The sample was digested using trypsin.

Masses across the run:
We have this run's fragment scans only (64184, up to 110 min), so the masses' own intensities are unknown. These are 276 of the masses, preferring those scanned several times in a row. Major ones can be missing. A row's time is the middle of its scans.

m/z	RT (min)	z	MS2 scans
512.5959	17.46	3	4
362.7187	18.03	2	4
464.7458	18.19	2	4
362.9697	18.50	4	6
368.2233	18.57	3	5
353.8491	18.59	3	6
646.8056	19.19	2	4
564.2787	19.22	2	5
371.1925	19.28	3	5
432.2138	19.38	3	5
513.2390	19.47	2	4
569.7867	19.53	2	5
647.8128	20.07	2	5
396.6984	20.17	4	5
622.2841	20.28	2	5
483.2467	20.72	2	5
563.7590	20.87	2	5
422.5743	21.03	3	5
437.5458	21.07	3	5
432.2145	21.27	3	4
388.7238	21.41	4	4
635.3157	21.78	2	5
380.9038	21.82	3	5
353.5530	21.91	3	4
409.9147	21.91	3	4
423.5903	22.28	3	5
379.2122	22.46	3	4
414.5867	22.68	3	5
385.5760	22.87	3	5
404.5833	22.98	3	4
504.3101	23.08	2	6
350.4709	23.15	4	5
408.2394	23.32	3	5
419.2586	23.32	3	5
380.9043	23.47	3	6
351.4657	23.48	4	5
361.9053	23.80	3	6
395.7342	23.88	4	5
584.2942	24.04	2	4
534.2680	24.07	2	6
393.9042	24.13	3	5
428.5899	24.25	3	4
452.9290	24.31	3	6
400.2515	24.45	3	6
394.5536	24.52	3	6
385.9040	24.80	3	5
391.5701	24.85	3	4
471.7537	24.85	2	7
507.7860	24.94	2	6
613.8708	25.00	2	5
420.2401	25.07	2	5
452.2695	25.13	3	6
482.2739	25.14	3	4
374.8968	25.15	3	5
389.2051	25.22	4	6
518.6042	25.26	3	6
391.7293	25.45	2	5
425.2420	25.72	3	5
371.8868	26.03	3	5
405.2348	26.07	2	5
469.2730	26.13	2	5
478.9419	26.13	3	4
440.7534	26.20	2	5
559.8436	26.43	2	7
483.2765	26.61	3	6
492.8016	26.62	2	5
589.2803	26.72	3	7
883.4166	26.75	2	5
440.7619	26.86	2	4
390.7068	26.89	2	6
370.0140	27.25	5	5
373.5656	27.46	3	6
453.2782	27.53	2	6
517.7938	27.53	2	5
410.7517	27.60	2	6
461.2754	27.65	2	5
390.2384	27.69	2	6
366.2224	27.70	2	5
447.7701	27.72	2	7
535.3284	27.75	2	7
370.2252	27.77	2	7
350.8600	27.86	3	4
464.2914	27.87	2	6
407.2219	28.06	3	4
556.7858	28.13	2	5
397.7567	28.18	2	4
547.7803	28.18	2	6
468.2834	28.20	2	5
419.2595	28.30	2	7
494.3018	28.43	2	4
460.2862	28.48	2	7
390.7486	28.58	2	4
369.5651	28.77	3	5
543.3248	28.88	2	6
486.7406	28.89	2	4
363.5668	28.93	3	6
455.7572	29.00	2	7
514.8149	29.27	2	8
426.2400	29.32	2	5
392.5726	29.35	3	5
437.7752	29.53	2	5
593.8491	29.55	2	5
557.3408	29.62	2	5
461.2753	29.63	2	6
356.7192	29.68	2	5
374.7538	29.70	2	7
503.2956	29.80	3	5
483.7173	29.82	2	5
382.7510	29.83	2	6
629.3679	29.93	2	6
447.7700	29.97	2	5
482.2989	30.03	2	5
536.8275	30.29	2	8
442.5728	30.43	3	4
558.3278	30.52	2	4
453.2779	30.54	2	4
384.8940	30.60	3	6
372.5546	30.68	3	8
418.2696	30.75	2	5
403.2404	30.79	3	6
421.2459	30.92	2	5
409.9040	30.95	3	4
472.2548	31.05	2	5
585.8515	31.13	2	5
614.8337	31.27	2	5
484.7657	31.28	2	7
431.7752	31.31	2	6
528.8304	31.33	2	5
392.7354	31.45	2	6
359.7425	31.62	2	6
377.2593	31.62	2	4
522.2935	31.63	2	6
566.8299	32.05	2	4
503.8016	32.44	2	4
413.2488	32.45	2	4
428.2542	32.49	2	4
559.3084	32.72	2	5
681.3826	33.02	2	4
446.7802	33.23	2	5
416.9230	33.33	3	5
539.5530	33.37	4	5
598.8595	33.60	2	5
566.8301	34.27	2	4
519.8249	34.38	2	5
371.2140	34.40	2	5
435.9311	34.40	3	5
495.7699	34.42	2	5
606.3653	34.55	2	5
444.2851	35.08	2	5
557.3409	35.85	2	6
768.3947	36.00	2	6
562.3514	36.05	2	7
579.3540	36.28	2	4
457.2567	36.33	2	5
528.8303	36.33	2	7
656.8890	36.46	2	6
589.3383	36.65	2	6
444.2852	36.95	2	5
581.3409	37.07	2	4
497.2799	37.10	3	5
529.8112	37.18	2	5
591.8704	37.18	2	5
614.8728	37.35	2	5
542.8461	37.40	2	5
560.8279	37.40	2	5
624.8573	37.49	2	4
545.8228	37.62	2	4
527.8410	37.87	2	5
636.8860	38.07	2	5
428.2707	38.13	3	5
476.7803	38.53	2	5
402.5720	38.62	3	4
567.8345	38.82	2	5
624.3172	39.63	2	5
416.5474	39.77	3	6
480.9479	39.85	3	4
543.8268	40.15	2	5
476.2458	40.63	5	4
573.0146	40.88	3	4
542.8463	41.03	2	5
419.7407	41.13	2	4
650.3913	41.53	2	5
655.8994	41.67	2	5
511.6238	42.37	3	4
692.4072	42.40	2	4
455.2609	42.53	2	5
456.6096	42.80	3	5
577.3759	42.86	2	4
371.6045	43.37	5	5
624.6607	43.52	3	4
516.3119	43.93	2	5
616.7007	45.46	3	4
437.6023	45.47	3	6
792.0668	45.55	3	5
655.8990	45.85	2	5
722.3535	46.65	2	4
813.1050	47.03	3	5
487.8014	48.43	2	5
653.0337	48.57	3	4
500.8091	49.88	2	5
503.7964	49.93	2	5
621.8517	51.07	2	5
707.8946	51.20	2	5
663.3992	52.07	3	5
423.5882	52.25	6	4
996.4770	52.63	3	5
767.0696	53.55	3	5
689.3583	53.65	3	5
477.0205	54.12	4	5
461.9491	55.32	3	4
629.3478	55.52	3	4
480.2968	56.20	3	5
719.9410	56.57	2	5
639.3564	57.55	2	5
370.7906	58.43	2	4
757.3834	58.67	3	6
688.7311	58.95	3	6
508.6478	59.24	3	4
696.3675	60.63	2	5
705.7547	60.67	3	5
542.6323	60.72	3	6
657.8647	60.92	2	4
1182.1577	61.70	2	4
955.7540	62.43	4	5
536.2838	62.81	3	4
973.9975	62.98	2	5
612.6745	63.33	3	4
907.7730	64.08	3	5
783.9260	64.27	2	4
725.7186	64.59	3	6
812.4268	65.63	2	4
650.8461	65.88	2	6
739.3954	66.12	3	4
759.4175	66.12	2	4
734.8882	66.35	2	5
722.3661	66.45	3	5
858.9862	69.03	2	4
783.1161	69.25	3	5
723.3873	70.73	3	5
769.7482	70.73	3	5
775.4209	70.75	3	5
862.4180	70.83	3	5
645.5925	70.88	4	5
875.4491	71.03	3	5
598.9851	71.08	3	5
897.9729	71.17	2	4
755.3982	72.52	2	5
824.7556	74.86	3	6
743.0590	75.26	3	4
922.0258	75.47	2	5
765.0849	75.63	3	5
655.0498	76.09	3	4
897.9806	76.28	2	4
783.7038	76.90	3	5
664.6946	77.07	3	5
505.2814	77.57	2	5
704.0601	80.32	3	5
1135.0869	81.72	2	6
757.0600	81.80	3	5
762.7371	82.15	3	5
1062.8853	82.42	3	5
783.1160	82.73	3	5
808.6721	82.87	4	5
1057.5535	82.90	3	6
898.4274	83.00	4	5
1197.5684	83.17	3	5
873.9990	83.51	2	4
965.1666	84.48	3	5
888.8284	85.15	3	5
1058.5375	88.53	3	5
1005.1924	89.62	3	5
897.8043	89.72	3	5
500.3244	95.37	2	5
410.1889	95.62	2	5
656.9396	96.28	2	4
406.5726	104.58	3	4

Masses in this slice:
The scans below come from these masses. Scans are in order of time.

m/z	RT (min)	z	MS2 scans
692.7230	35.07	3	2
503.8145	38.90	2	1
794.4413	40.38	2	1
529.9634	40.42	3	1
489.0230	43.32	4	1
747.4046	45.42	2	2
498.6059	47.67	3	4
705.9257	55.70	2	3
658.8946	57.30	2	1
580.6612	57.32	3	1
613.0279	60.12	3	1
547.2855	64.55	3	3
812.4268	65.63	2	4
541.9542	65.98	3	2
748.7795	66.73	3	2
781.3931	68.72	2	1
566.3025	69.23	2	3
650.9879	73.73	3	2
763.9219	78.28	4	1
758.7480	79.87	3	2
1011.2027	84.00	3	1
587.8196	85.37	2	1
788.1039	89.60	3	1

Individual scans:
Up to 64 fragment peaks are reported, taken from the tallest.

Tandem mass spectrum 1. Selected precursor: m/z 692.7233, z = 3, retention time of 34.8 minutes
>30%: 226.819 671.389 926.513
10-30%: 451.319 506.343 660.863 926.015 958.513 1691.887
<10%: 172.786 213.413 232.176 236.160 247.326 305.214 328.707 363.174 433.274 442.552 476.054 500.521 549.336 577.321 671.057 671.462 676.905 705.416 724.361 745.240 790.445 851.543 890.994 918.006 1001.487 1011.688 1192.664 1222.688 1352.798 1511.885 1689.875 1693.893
Peak identities: y1 (451.319), y3 (1011.688), y3(2+) (506.343), y6 (1352.798), y6(2+) (676.905), b1 (433.274), b3 (577.321), b4 (724.361), b7-CH4SO (1001.487), a3 (549.336), p-CH4SO(3+) (671.389), intact tag (305.214)
Likeliest peptide: [+304.2071]-QGSM[+15.9949]PEDQK[+304.2071]K[+304.2071] (0.90)

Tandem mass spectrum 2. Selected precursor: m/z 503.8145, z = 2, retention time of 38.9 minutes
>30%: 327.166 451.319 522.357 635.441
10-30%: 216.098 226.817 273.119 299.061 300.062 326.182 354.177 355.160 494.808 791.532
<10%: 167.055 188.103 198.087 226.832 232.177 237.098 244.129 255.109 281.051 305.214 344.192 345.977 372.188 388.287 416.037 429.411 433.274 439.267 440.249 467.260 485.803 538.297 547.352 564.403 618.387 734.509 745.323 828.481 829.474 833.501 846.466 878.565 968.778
Peak identities: y1 (451.319), y2 (522.357), y3 (635.441), y4 (734.509), y5 (791.532), y6 (878.565), b2 (216.098), b3 (273.119), b4 (372.188), b2-H2O (198.087), b3-H2O (255.109), b4-H2O (354.177), b4-NH3 (355.160), b5-H2O (467.260), b6-H2O (538.297), a2 (188.103), a4 (344.192), p-H2O(2+) (494.808), SGV internal (244.129), intact tag (305.214)
Likeliest peptide: QSGVLAK[+304.2071] (0.99)

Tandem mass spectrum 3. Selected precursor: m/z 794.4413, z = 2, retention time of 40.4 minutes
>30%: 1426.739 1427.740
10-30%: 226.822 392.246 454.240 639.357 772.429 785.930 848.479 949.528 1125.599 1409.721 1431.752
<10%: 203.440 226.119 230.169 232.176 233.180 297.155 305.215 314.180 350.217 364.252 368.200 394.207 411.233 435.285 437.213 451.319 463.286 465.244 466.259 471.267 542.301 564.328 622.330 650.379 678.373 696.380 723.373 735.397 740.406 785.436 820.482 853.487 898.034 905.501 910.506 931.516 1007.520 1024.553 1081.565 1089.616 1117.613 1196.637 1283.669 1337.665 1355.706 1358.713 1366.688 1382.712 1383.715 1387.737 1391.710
Peak identities: y4 (471.267), y5 (542.301), y6 (639.357), y7 (740.406), y8 (853.487), y9 (910.506), y10 (1024.553), y11 (1125.599), y12 (1196.637), b1 (392.246), b2 (463.286), b3 (564.328), b4 (678.373), b5 (735.397), b6 (848.479), b7 (949.528), b9 (1117.613), y4-NH3 (454.240), y6-NH3 (622.330), y7-NH3 (723.373), y10-NH3 (1007.520), b7-H2O (931.516), a1 (364.252), a2 (435.285), a4 (650.379), a6 (820.482), a9 (1089.616), p-H2O(2+) (785.436), p-NH3(2+) (785.930), APQ internal (297.155), PAPQ internal (394.207), PAPQA internal (465.244), intact tag (305.215)
Likeliest peptide: [+304.2071]-SATNGLTPAPQAR (0.99)

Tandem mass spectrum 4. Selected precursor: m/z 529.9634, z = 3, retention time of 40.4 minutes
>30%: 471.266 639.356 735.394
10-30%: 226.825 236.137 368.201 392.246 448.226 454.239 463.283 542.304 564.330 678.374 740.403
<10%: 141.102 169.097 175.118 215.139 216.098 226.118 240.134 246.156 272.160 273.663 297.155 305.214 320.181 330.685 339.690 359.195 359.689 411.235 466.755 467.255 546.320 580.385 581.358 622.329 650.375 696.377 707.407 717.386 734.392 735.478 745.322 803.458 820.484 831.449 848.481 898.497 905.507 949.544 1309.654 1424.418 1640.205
Same neutral mass as scan 3, at another charge and at about the same time. Shared peaks include that scan's b3, b4, b5, b6, y4, y5, y6 and y7.
Peak identities: y1 (175.118), y2 (246.156), y4 (471.266), y4(2+) (236.137), y5 (542.304), y6 (639.356), y6(2+) (320.181), y7 (740.403), b1 (392.246), b2 (463.283), b3 (564.330), b4 (678.374), b5 (735.394), b6 (848.481), y4-NH3 (454.239), y6-NH3 (622.329), b3-H2O (546.320), b5-H2O (717.386), b6-NH3 (831.449), a4 (650.375), a6 (820.484), PA-CO internal (141.102), PA internal (169.097), LT internal (215.139), TN internal (216.098), PQ internal (226.118), GLT internal (272.160), APQ internal (297.155), intact tag (305.214)
Likeliest peptide: [+304.2071]-SATNGLTPAPQAR (0.99)

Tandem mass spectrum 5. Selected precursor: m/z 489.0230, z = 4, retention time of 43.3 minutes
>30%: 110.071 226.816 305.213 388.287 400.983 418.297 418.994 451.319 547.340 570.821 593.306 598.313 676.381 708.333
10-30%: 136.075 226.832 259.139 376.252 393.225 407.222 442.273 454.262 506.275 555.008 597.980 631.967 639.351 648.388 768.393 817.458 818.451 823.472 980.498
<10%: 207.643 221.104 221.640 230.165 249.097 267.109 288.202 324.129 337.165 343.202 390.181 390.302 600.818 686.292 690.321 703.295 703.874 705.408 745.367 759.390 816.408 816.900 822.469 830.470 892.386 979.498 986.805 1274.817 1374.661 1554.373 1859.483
Peak identities: y4 (506.275), y5 (593.306), y6 (708.333), y7(2+) (570.821), y8(2+) (639.351), y9(2+) (703.874), y10(2+) (768.393), b1 (418.297), b2 (547.340), b3 (676.381), b4(2+) (407.222), b6(3+) (454.262), y2-NH3 (259.139), y3-NH3 (390.181), y6-H2O (690.321), y10-H2O(2+) (759.390), a1 (390.302), a3 (648.388), EH-H2O internal (249.097), EH internal (267.109), Imm-H (110.071), intact tag (305.213)
Likeliest peptide: [+304.2071]-LEEHK[+304.2071]DSVMTR (0.99)

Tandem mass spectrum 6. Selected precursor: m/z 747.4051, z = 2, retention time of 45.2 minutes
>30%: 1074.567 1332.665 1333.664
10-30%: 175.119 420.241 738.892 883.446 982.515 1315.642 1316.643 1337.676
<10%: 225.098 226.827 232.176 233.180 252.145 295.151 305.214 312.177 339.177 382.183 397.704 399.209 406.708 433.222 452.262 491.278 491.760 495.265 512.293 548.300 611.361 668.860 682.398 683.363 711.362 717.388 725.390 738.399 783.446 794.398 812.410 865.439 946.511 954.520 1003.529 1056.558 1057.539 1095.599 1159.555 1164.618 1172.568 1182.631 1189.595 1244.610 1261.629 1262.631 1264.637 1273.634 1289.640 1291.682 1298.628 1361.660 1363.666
Peak identities: y1 (175.119), y2 (312.177), y3 (399.209), y4 (512.293), y5 (611.361), y6 (682.398), y7 (783.446), y8 (946.511), y9 (1003.529), y10 (1074.567), b1 (420.241), b2 (491.278), b3 (548.300), b4 (711.362), b5 (812.410), b6 (883.446), b7 (982.515), b8 (1095.599), b9 (1182.631), y2-NH3 (295.151), y3-NH3 (382.183), y4-NH3 (495.265), y10-H2O (1056.558), y10-NH3 (1057.539), b5-H2O (794.398), b6-H2O (865.439), b9-H2O (1164.618), a4 (683.363), a7 (954.520), p-H2O(2+) (738.399), p-NH3(2+) (738.892), SH internal (225.098), intact tag (305.214)
Likeliest peptide: [+304.2071]-DAGYTAVISHR (0.99)

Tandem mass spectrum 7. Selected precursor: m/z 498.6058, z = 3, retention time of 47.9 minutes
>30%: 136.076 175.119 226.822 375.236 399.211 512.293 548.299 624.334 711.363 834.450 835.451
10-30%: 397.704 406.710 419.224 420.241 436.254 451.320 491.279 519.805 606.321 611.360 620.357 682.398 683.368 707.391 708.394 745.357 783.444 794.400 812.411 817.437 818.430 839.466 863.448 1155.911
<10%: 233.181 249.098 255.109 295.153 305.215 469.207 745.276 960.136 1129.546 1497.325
The same neutral mass as scan 6, at another charge, but 3 min later. Shared peaks include that scan's b4, b5, y1, y3, y4, y5, y6 and y7.
Peak identities: y1 (175.119), y3 (399.211), y4 (512.293), y5 (611.360), y6 (682.398), y7 (783.444), b1 (420.241), b2 (491.279), b3 (548.299), b4 (711.363), b5 (812.411), y2-NH3 (295.153), b5-H2O (794.400), a4 (683.368), Imm-Y (136.076), intact tag (305.215)
Likeliest peptide: [+304.2071]-DAGYTAVISHR (0.99)

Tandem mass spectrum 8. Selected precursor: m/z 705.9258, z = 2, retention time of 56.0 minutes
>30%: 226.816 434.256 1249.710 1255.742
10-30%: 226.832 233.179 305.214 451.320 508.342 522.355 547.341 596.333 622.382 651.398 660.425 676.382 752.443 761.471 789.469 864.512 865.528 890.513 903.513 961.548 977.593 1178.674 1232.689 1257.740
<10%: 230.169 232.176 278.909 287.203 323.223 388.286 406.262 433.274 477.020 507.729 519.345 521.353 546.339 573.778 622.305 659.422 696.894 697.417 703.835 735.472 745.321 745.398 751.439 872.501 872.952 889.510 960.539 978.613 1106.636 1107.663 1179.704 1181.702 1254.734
Peak identities: y1 (451.320), y2 (508.342), y3 (622.382), y4 (735.472), y5 (864.512), y6 (977.593), b1 (434.256), b2 (547.341), b3 (676.382), b4 (789.469), b5 (903.513), b6 (960.539), a1 (406.262), a2 (519.345), a4 (761.471), p-NH3(2+) (697.417), intact tag (305.214)
Likeliest peptide: [+304.2071]-EIELNGK[+304.2071] (0.90) / [+304.2071]-ELELNGK[+304.2071] (0.05)

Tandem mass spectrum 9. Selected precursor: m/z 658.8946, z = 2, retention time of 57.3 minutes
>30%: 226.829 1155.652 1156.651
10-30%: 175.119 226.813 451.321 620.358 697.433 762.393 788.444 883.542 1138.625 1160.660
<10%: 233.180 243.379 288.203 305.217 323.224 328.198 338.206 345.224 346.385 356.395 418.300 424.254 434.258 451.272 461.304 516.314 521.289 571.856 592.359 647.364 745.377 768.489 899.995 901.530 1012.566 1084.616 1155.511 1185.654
Peak identities: y1 (175.119), y3 (345.224), y7 (697.433), y9 (883.542), b1 (434.258), b2 (521.289), b3 (620.358), b5 (788.444), b6 (901.530), y3-NH3 (328.198), a3 (592.359), PAIAA internal (424.254)
Likeliest peptide: [+304.2071]-ESVPAIAAVR (0.99)

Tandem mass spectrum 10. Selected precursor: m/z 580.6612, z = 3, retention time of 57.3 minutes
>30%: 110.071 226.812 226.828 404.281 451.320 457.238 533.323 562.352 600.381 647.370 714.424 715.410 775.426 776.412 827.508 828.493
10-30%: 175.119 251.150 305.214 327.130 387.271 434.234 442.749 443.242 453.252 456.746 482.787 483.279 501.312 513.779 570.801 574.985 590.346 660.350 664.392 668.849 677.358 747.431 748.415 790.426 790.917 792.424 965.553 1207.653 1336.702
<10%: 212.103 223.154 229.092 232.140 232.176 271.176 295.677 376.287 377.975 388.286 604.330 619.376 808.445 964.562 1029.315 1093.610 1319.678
Peak identities: y1 (175.119), y3 (387.271), y4 (501.312), y5 (600.381), y6 (715.410), y7 (828.493), y8 (965.553), y8(2+) (483.279), y9 (1093.610), y11 (1207.653), y11(2+) (604.330), y12 (1336.702), y12(2+) (668.849), b1 (404.281), b2 (533.323), b3 (590.346), b4 (647.370), b5 (775.426), b6(2+) (456.746), b8(2+) (570.801), b10(2+) (677.358), y2-NH3 (271.176), y12-NH3 (1319.678), a1 (376.287), a3 (562.352), a4 (619.376), a5 (747.431), p-NH3(3+) (574.985), HL-CO internal (223.154), HL internal (251.150), Imm-H (110.071), intact tag (305.214)
Likeliest peptide: [+304.2071]-VEGGQHLN[+0.9840]VNVLR (0.55) / [+304.2071]-VEGGQ[+0.9840]HLNVNVLR (0.40)

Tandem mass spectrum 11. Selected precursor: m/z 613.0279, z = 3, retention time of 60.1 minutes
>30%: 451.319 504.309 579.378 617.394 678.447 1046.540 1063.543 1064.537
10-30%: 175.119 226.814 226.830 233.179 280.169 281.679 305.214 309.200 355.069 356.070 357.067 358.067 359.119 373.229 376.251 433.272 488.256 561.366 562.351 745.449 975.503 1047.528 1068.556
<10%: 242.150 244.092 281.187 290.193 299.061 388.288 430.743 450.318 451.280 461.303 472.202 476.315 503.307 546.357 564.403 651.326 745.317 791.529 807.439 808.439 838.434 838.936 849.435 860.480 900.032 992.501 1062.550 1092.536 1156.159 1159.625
Peak identities: y1 (451.319), y2 (579.378), y2(2+) (290.193), y3 (678.447), y4 (791.529), b1 (376.251), b2 (433.272), b3 (504.309), b4 (617.394), b5 (745.449), b6 (860.480), b7 (975.503), b8 (1046.540), b9 (1159.625), y2-H2O (561.366), y2-NH3 (562.351), y2-NH3(2+) (281.679), a3 (476.315), LQ internal (242.150), QD internal (244.092), QDD internal (359.119), LQDD internal (472.202), intact tag (305.214)
Likeliest peptide: [+304.2071]-AGALQDDAIVQK[+304.2071] (0.99)

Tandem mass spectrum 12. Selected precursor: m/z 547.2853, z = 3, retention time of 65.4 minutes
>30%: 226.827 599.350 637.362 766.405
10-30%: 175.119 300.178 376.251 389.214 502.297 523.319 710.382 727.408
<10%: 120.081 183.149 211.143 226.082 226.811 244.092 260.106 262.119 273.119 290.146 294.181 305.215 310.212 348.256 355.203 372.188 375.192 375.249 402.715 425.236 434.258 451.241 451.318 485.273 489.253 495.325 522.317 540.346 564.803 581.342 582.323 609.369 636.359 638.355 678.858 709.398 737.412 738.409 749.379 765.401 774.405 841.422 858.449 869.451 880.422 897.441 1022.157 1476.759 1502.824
Peak identities: y1 (175.119), y2 (290.146), y3 (389.214), y4 (502.297), y5 (599.350), y5(2+) (300.178), y6 (727.408), b1 (376.251), b2 (523.319), b3 (637.362), b4 (766.405), y2-NH3 (273.119), y3-NH3 (372.188), y4-NH3 (485.273), y5-H2O (581.342), y5-NH3 (582.323), y6-H2O (709.398), y6-NH3 (710.382), y6-H2O(2+) (355.203), b4-NH3 (749.379), a1 (348.256), a2 (495.325), a3 (609.369), a4 (738.409), PI-CO internal (183.149), PI internal (211.143), NE-H2O internal (226.082), NE internal (244.092), FN internal (262.119), PIV internal (310.212), PIVD internal (425.236), Imm-F (120.081), intact tag (305.215)
Likeliest peptide: [+304.2071]-AFNEM[+15.9949]QPIVDR (0.99)

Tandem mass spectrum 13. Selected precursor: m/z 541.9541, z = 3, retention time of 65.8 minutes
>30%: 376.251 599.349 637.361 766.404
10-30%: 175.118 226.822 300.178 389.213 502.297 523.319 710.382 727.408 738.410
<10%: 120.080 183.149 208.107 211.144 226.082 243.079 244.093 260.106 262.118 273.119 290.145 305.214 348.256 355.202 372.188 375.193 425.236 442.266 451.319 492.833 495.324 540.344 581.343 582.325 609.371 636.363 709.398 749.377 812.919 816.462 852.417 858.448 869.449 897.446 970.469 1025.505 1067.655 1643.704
Against scan 12, the neutral mass is about 15.99 Da lighter. Recurring here: scan 12's b4, y1, y2, y3, y4, y5, y5(2+) and y6.
Peak identities: y1 (175.118), y2 (290.145), y3 (389.213), y4 (502.297), y5 (599.349), y5(2+) (300.178), y6 (727.408), y7 (858.448), b1 (376.251), b2 (523.319), b3 (637.361), b4 (766.404), b5 (897.446), b6 (1025.505), y2-NH3 (273.119), y3-NH3 (372.188), y5-H2O (581.343), y5-NH3 (582.325), y6-H2O (709.398), y6-NH3 (710.382), y6-H2O(2+) (355.202), y8-NH3 (970.469), b4-NH3 (749.377), a1 (348.256), a2 (495.324), a3 (609.371), a4 (738.410), a5 (869.449), PI-CO internal (183.149), PI internal (211.144), NE-H2O internal (226.082), NE internal (244.093), MQ internal (260.106), FN internal (262.118), PIVD internal (425.236), Imm-F (120.080), intact tag (305.214)
Likeliest peptide: [+304.2071]-AFNEMQPIVDR (0.99)

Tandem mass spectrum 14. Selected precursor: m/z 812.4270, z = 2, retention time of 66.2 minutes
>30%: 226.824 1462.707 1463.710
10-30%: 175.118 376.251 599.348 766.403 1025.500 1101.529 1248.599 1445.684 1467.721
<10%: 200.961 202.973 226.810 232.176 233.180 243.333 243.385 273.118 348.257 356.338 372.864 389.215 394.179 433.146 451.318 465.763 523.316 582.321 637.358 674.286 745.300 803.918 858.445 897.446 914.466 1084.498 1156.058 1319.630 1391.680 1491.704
The same neutral mass as scan 13, at another charge and at about the same time. The peaks in common include scan 13's b3, b4, b5, b6, y1, y3, y5 and y7.
Peak identities: y1 (175.118), y3 (389.215), y5 (599.348), y7 (858.445), y9 (1101.529), y10 (1248.599), b1 (376.251), b2 (523.316), b3 (637.358), b4 (766.403), b5 (897.446), b6 (1025.500), y2-NH3 (273.118), y5-NH3 (582.321), y9-NH3 (1084.498), a1 (348.257), p-NH3(2+) (803.918)
Likeliest peptide: [+304.2071]-AFNEMQPIVDR (0.99)

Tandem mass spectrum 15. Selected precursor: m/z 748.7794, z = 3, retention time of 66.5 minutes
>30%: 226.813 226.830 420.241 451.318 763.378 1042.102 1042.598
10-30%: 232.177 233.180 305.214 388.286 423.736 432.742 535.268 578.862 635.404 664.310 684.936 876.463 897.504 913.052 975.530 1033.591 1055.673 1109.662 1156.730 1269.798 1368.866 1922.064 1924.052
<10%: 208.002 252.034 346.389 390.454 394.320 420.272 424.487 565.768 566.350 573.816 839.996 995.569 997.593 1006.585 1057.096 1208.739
Peak identities: y1 (451.318), y2 (566.350), y4 (1055.673), y5(2+) (578.862), y6 (1269.798), y6(2+) (635.404), y7 (1368.866), y7(2+) (684.936), y11(2+) (913.052), b1 (420.241), b2 (535.268), b3 (664.310), b4 (763.378), b5 (876.463), b6 (975.530), b10(2+) (839.996), b11(2+) (897.504), intact tag (305.214)
Likeliest peptide: [+304.2071]-DDEVIVLTGK[+304.2071]DK[+304.2071] (0.99)

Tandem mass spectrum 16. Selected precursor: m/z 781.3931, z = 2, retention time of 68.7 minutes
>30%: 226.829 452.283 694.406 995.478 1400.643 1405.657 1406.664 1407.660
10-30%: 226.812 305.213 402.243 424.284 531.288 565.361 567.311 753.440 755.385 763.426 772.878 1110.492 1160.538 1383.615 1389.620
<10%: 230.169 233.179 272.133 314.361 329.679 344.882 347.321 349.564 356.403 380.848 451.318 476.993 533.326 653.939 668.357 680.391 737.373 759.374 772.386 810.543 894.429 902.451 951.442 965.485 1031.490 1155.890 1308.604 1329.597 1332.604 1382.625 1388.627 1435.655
Peak identities: y3 (402.243), y4 (531.288), y7 (894.429), y8 (995.478), y9 (1110.492), b1 (452.283), b2 (567.311), b3 (668.357), b4 (755.385), b5 (902.451), b6 (1031.490), b7 (1160.538), y2-NH3 (272.133), b4-H2O (737.373), a1 (424.284), p-H2O(2+) (772.386), p-NH3(2+) (772.878), intact tag (305.213)
Likeliest peptide: [+304.2071]-FDTSFEELNR (0.99)

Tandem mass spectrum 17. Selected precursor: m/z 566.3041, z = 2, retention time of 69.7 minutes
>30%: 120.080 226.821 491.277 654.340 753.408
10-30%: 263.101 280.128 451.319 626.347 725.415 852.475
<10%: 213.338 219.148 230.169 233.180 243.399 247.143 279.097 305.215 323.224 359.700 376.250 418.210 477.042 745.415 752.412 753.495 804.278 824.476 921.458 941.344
Peak identities: y2 (280.128), b1 (376.250), b2 (491.277), b3 (654.340), b4 (753.408), b5 (852.475), y2-NH3 (263.101), a3 (626.347), a4 (725.415), a5 (824.476), VF-CO internal (219.148), VF internal (247.143), DY internal (279.097), Imm-F (120.080), intact tag (305.215)
Likeliest peptide: [+304.2071]-ADYVVFN (0.95)

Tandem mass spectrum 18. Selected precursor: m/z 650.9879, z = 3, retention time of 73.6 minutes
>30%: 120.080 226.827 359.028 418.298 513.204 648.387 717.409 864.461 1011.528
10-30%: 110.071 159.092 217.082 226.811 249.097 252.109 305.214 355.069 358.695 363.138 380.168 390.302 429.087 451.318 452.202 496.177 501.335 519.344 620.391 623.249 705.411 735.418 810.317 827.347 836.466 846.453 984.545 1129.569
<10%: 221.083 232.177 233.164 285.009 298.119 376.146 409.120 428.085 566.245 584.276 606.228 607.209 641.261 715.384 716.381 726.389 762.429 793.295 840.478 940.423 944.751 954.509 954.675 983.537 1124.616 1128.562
Peak identities: y3 (376.146), y4 (513.204), y5 (641.261), y6 (827.347), y7 (940.423), b1 (418.298), b2 (519.344), b3 (648.387), b4 (735.418), b5 (864.461), b6 (1011.528), b7 (1124.616), y4-NH3 (496.177), y5-H2O (623.249), y6-NH3 (810.317), b2-H2O (501.335), b4-H2O (717.409), b5-H2O (846.453), a1 (390.302), a3 (620.391), a5 (836.466), a6 (983.537), ES internal (217.082), HN internal (252.109), QHN internal (380.168), WQH internal (452.202), WQHN internal (566.245), Imm-H (110.071), Imm-F (120.080), Imm-W (159.092), intact tag (305.214)
Likeliest peptide: [+304.2071]-ITESEFLWQHNQD (0.99)

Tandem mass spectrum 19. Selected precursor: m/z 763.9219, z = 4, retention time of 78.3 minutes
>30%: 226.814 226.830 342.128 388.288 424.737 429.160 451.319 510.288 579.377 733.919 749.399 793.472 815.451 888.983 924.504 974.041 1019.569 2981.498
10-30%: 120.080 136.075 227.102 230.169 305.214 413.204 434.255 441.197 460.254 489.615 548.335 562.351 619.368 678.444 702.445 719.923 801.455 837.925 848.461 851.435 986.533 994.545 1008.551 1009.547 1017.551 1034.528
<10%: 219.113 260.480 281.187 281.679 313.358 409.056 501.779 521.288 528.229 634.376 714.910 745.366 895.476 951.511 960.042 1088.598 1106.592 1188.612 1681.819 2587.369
Peak identities: y1 (451.319), y2 (579.377), y3 (678.444), y4 (793.472), y6 (1019.569), y6(2+) (510.288), y7 (1106.592), b1 (434.255), b2 (521.288), b3 (634.376), b4 (749.399), b5 (848.461), b7 (1034.528), b8(2+) (733.919), b9(2+) (815.451), b10(2+) (888.983), b11(2+) (924.504), b12(2+) (974.041), b13(2+) (1017.551), y2-NH3 (562.351), y2-NH3(2+) (281.679), y6-NH3(2+) (501.779), y7-H2O (1088.598), b13-H2O(2+) (1008.551), FA internal (219.113), PE internal (227.102), PED internal (342.128), VSPE internal (413.204), SPED internal (429.160), PEDV internal (441.197), DK[+304.2071] internal (548.335), ADK[+304.2071] internal (619.368), Imm-F (120.080), Imm-Y (136.075), intact tag (305.214)
Likeliest peptide: [+304.2071]-ESLDVADK[+304.2071]YFAVSPEDVQK[+304.2071] (0.99)

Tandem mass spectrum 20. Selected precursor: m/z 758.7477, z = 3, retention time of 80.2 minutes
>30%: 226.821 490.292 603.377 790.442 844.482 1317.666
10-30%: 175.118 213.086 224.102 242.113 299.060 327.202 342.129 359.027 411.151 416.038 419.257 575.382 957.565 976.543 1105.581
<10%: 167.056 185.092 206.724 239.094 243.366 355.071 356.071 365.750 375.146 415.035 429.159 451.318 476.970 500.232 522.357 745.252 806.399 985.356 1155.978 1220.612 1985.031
Peak identities: y1 (175.118), y6 (790.442), y8 (976.543), y9 (1105.581), y10 (1220.612), y11 (1317.666), b1 (419.257), b2 (490.292), b3 (603.377), b6 (844.482), b7 (957.565), a3 (575.382), PS internal (185.092), PD internal (213.086), PSG-H2O internal (224.102), PSG internal (242.113), PDE internal (342.129), PDES internal (429.159)
Likeliest peptide: [+304.2071]-NAIPSGIPDESVPLYLQ[+0.9840]R (0.95)

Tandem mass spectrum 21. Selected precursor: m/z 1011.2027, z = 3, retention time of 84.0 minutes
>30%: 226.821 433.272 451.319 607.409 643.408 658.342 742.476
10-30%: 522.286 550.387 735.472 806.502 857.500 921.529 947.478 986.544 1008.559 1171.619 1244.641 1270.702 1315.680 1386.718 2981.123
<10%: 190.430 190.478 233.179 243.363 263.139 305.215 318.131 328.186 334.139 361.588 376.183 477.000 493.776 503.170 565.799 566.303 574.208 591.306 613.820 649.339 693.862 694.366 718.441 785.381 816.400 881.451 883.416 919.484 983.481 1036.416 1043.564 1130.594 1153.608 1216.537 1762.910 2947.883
Peak identities: y1 (451.319), y2 (550.387), y3 (607.409), y4 (735.472), y5 (806.502), y6 (921.529), y7 (1008.559), y8 (1171.619), y9 (1270.702), b1 (433.272), b3 (643.408), b4 (742.476), b5 (857.500), b6 (986.544), b7 (1043.564), b8 (1130.594), b9 (1244.641), b10 (1315.680), b11 (1386.718), y4-NH3 (718.441), y8-H2O (1153.608), VY internal (263.139), IVD internal (328.186), AFD internal (334.139), FDI internal (376.183), intact tag (305.215)
Likeliest peptide: [+304.2071]-QPIVDEGSNAAFDIVYSDAQGVK[+304.2071] (0.99)

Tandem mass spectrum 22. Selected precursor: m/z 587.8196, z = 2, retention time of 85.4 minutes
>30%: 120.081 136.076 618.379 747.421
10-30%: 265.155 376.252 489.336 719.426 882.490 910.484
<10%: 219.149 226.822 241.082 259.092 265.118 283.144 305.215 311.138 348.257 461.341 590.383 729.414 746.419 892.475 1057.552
Peak identities: y2 (265.155), b1 (376.252), b2 (489.336), b3 (618.379), b4 (747.421), b5 (910.484), b6 (1057.552), b4-H2O (729.414), b5-H2O (892.475), a1 (348.257), a2 (461.341), a3 (590.383), a4 (719.426), a5 (882.490), EE-H2O internal (241.082), EE internal (259.092), YF-CO internal (283.144), YF internal (311.138), Imm-F (120.081), Imm-Y (136.076), intact tag (305.215)
Likeliest peptide: [+304.2071]-ALEEYFV (0.99)

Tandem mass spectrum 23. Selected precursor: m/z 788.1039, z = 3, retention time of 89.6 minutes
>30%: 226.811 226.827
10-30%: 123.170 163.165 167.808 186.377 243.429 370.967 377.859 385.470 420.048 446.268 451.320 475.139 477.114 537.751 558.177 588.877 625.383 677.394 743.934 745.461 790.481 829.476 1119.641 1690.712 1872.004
Peak identities: y1 (451.320), y3 (625.383), y5 (829.476), b4 (677.394), b5 (790.481), b8 (1119.641)
Likeliest peptide: [+304.2071]-GIAMLTIDMPSVGFSSK[+304.2071] (0.90)

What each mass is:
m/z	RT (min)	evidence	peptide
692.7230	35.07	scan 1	[+304.2071]-QGSM[+15.9949]PEDQK[+304.2071]K[+304.2071]
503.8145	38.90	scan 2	QSGVLAK[+304.2071]
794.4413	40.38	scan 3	[+304.2071]-SATNGLTPAPQAR
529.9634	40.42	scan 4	[+304.2071]-SATNGLTPAPQAR
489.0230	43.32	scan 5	[+304.2071]-LEEHK[+304.2071]DSVMTR
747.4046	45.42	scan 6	[+304.2071]-DAGYTAVISHR
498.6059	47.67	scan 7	[+304.2071]-DAGYTAVISHR
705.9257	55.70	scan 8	[+304.2071]-EIELNGK[+304.2071]
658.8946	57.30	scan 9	[+304.2071]-ESVPAIAAVR
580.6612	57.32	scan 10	[+304.2071]-VEGGQHLN[+0.9840]VNVLR (site uncertain)
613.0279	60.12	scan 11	[+304.2071]-AGALQDDAIVQK[+304.2071]
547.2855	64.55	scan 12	[+304.2071]-AFNEM[+15.9949]QPIVDR
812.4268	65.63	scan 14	[+304.2071]-AFNEMQPIVDR
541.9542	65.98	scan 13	[+304.2071]-AFNEMQPIVDR
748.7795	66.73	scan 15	[+304.2071]-DDEVIVLTGK[+304.2071]DK[+304.2071]
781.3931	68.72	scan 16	[+304.2071]-FDTSFEELNR
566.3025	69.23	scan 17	[+304.2071]-ADYVVFN
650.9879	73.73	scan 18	[+304.2071]-ITESEFLWQHNQD
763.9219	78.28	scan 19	[+304.2071]-ESLDVADK[+304.2071]YFAVSPEDVQK[+304.2071]
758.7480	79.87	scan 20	[+304.2071]-NAIPSGIPDESVPLYLQ[+0.9840]R
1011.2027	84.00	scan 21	[+304.2071]-QPIVDEGSNAAFDIVYSDAQGVK[+304.2071]
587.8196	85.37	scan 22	[+304.2071]-ALEEYFV
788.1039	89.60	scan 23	[+304.2071]-GIAMLTIDMPSVGFSSK[+304.2071]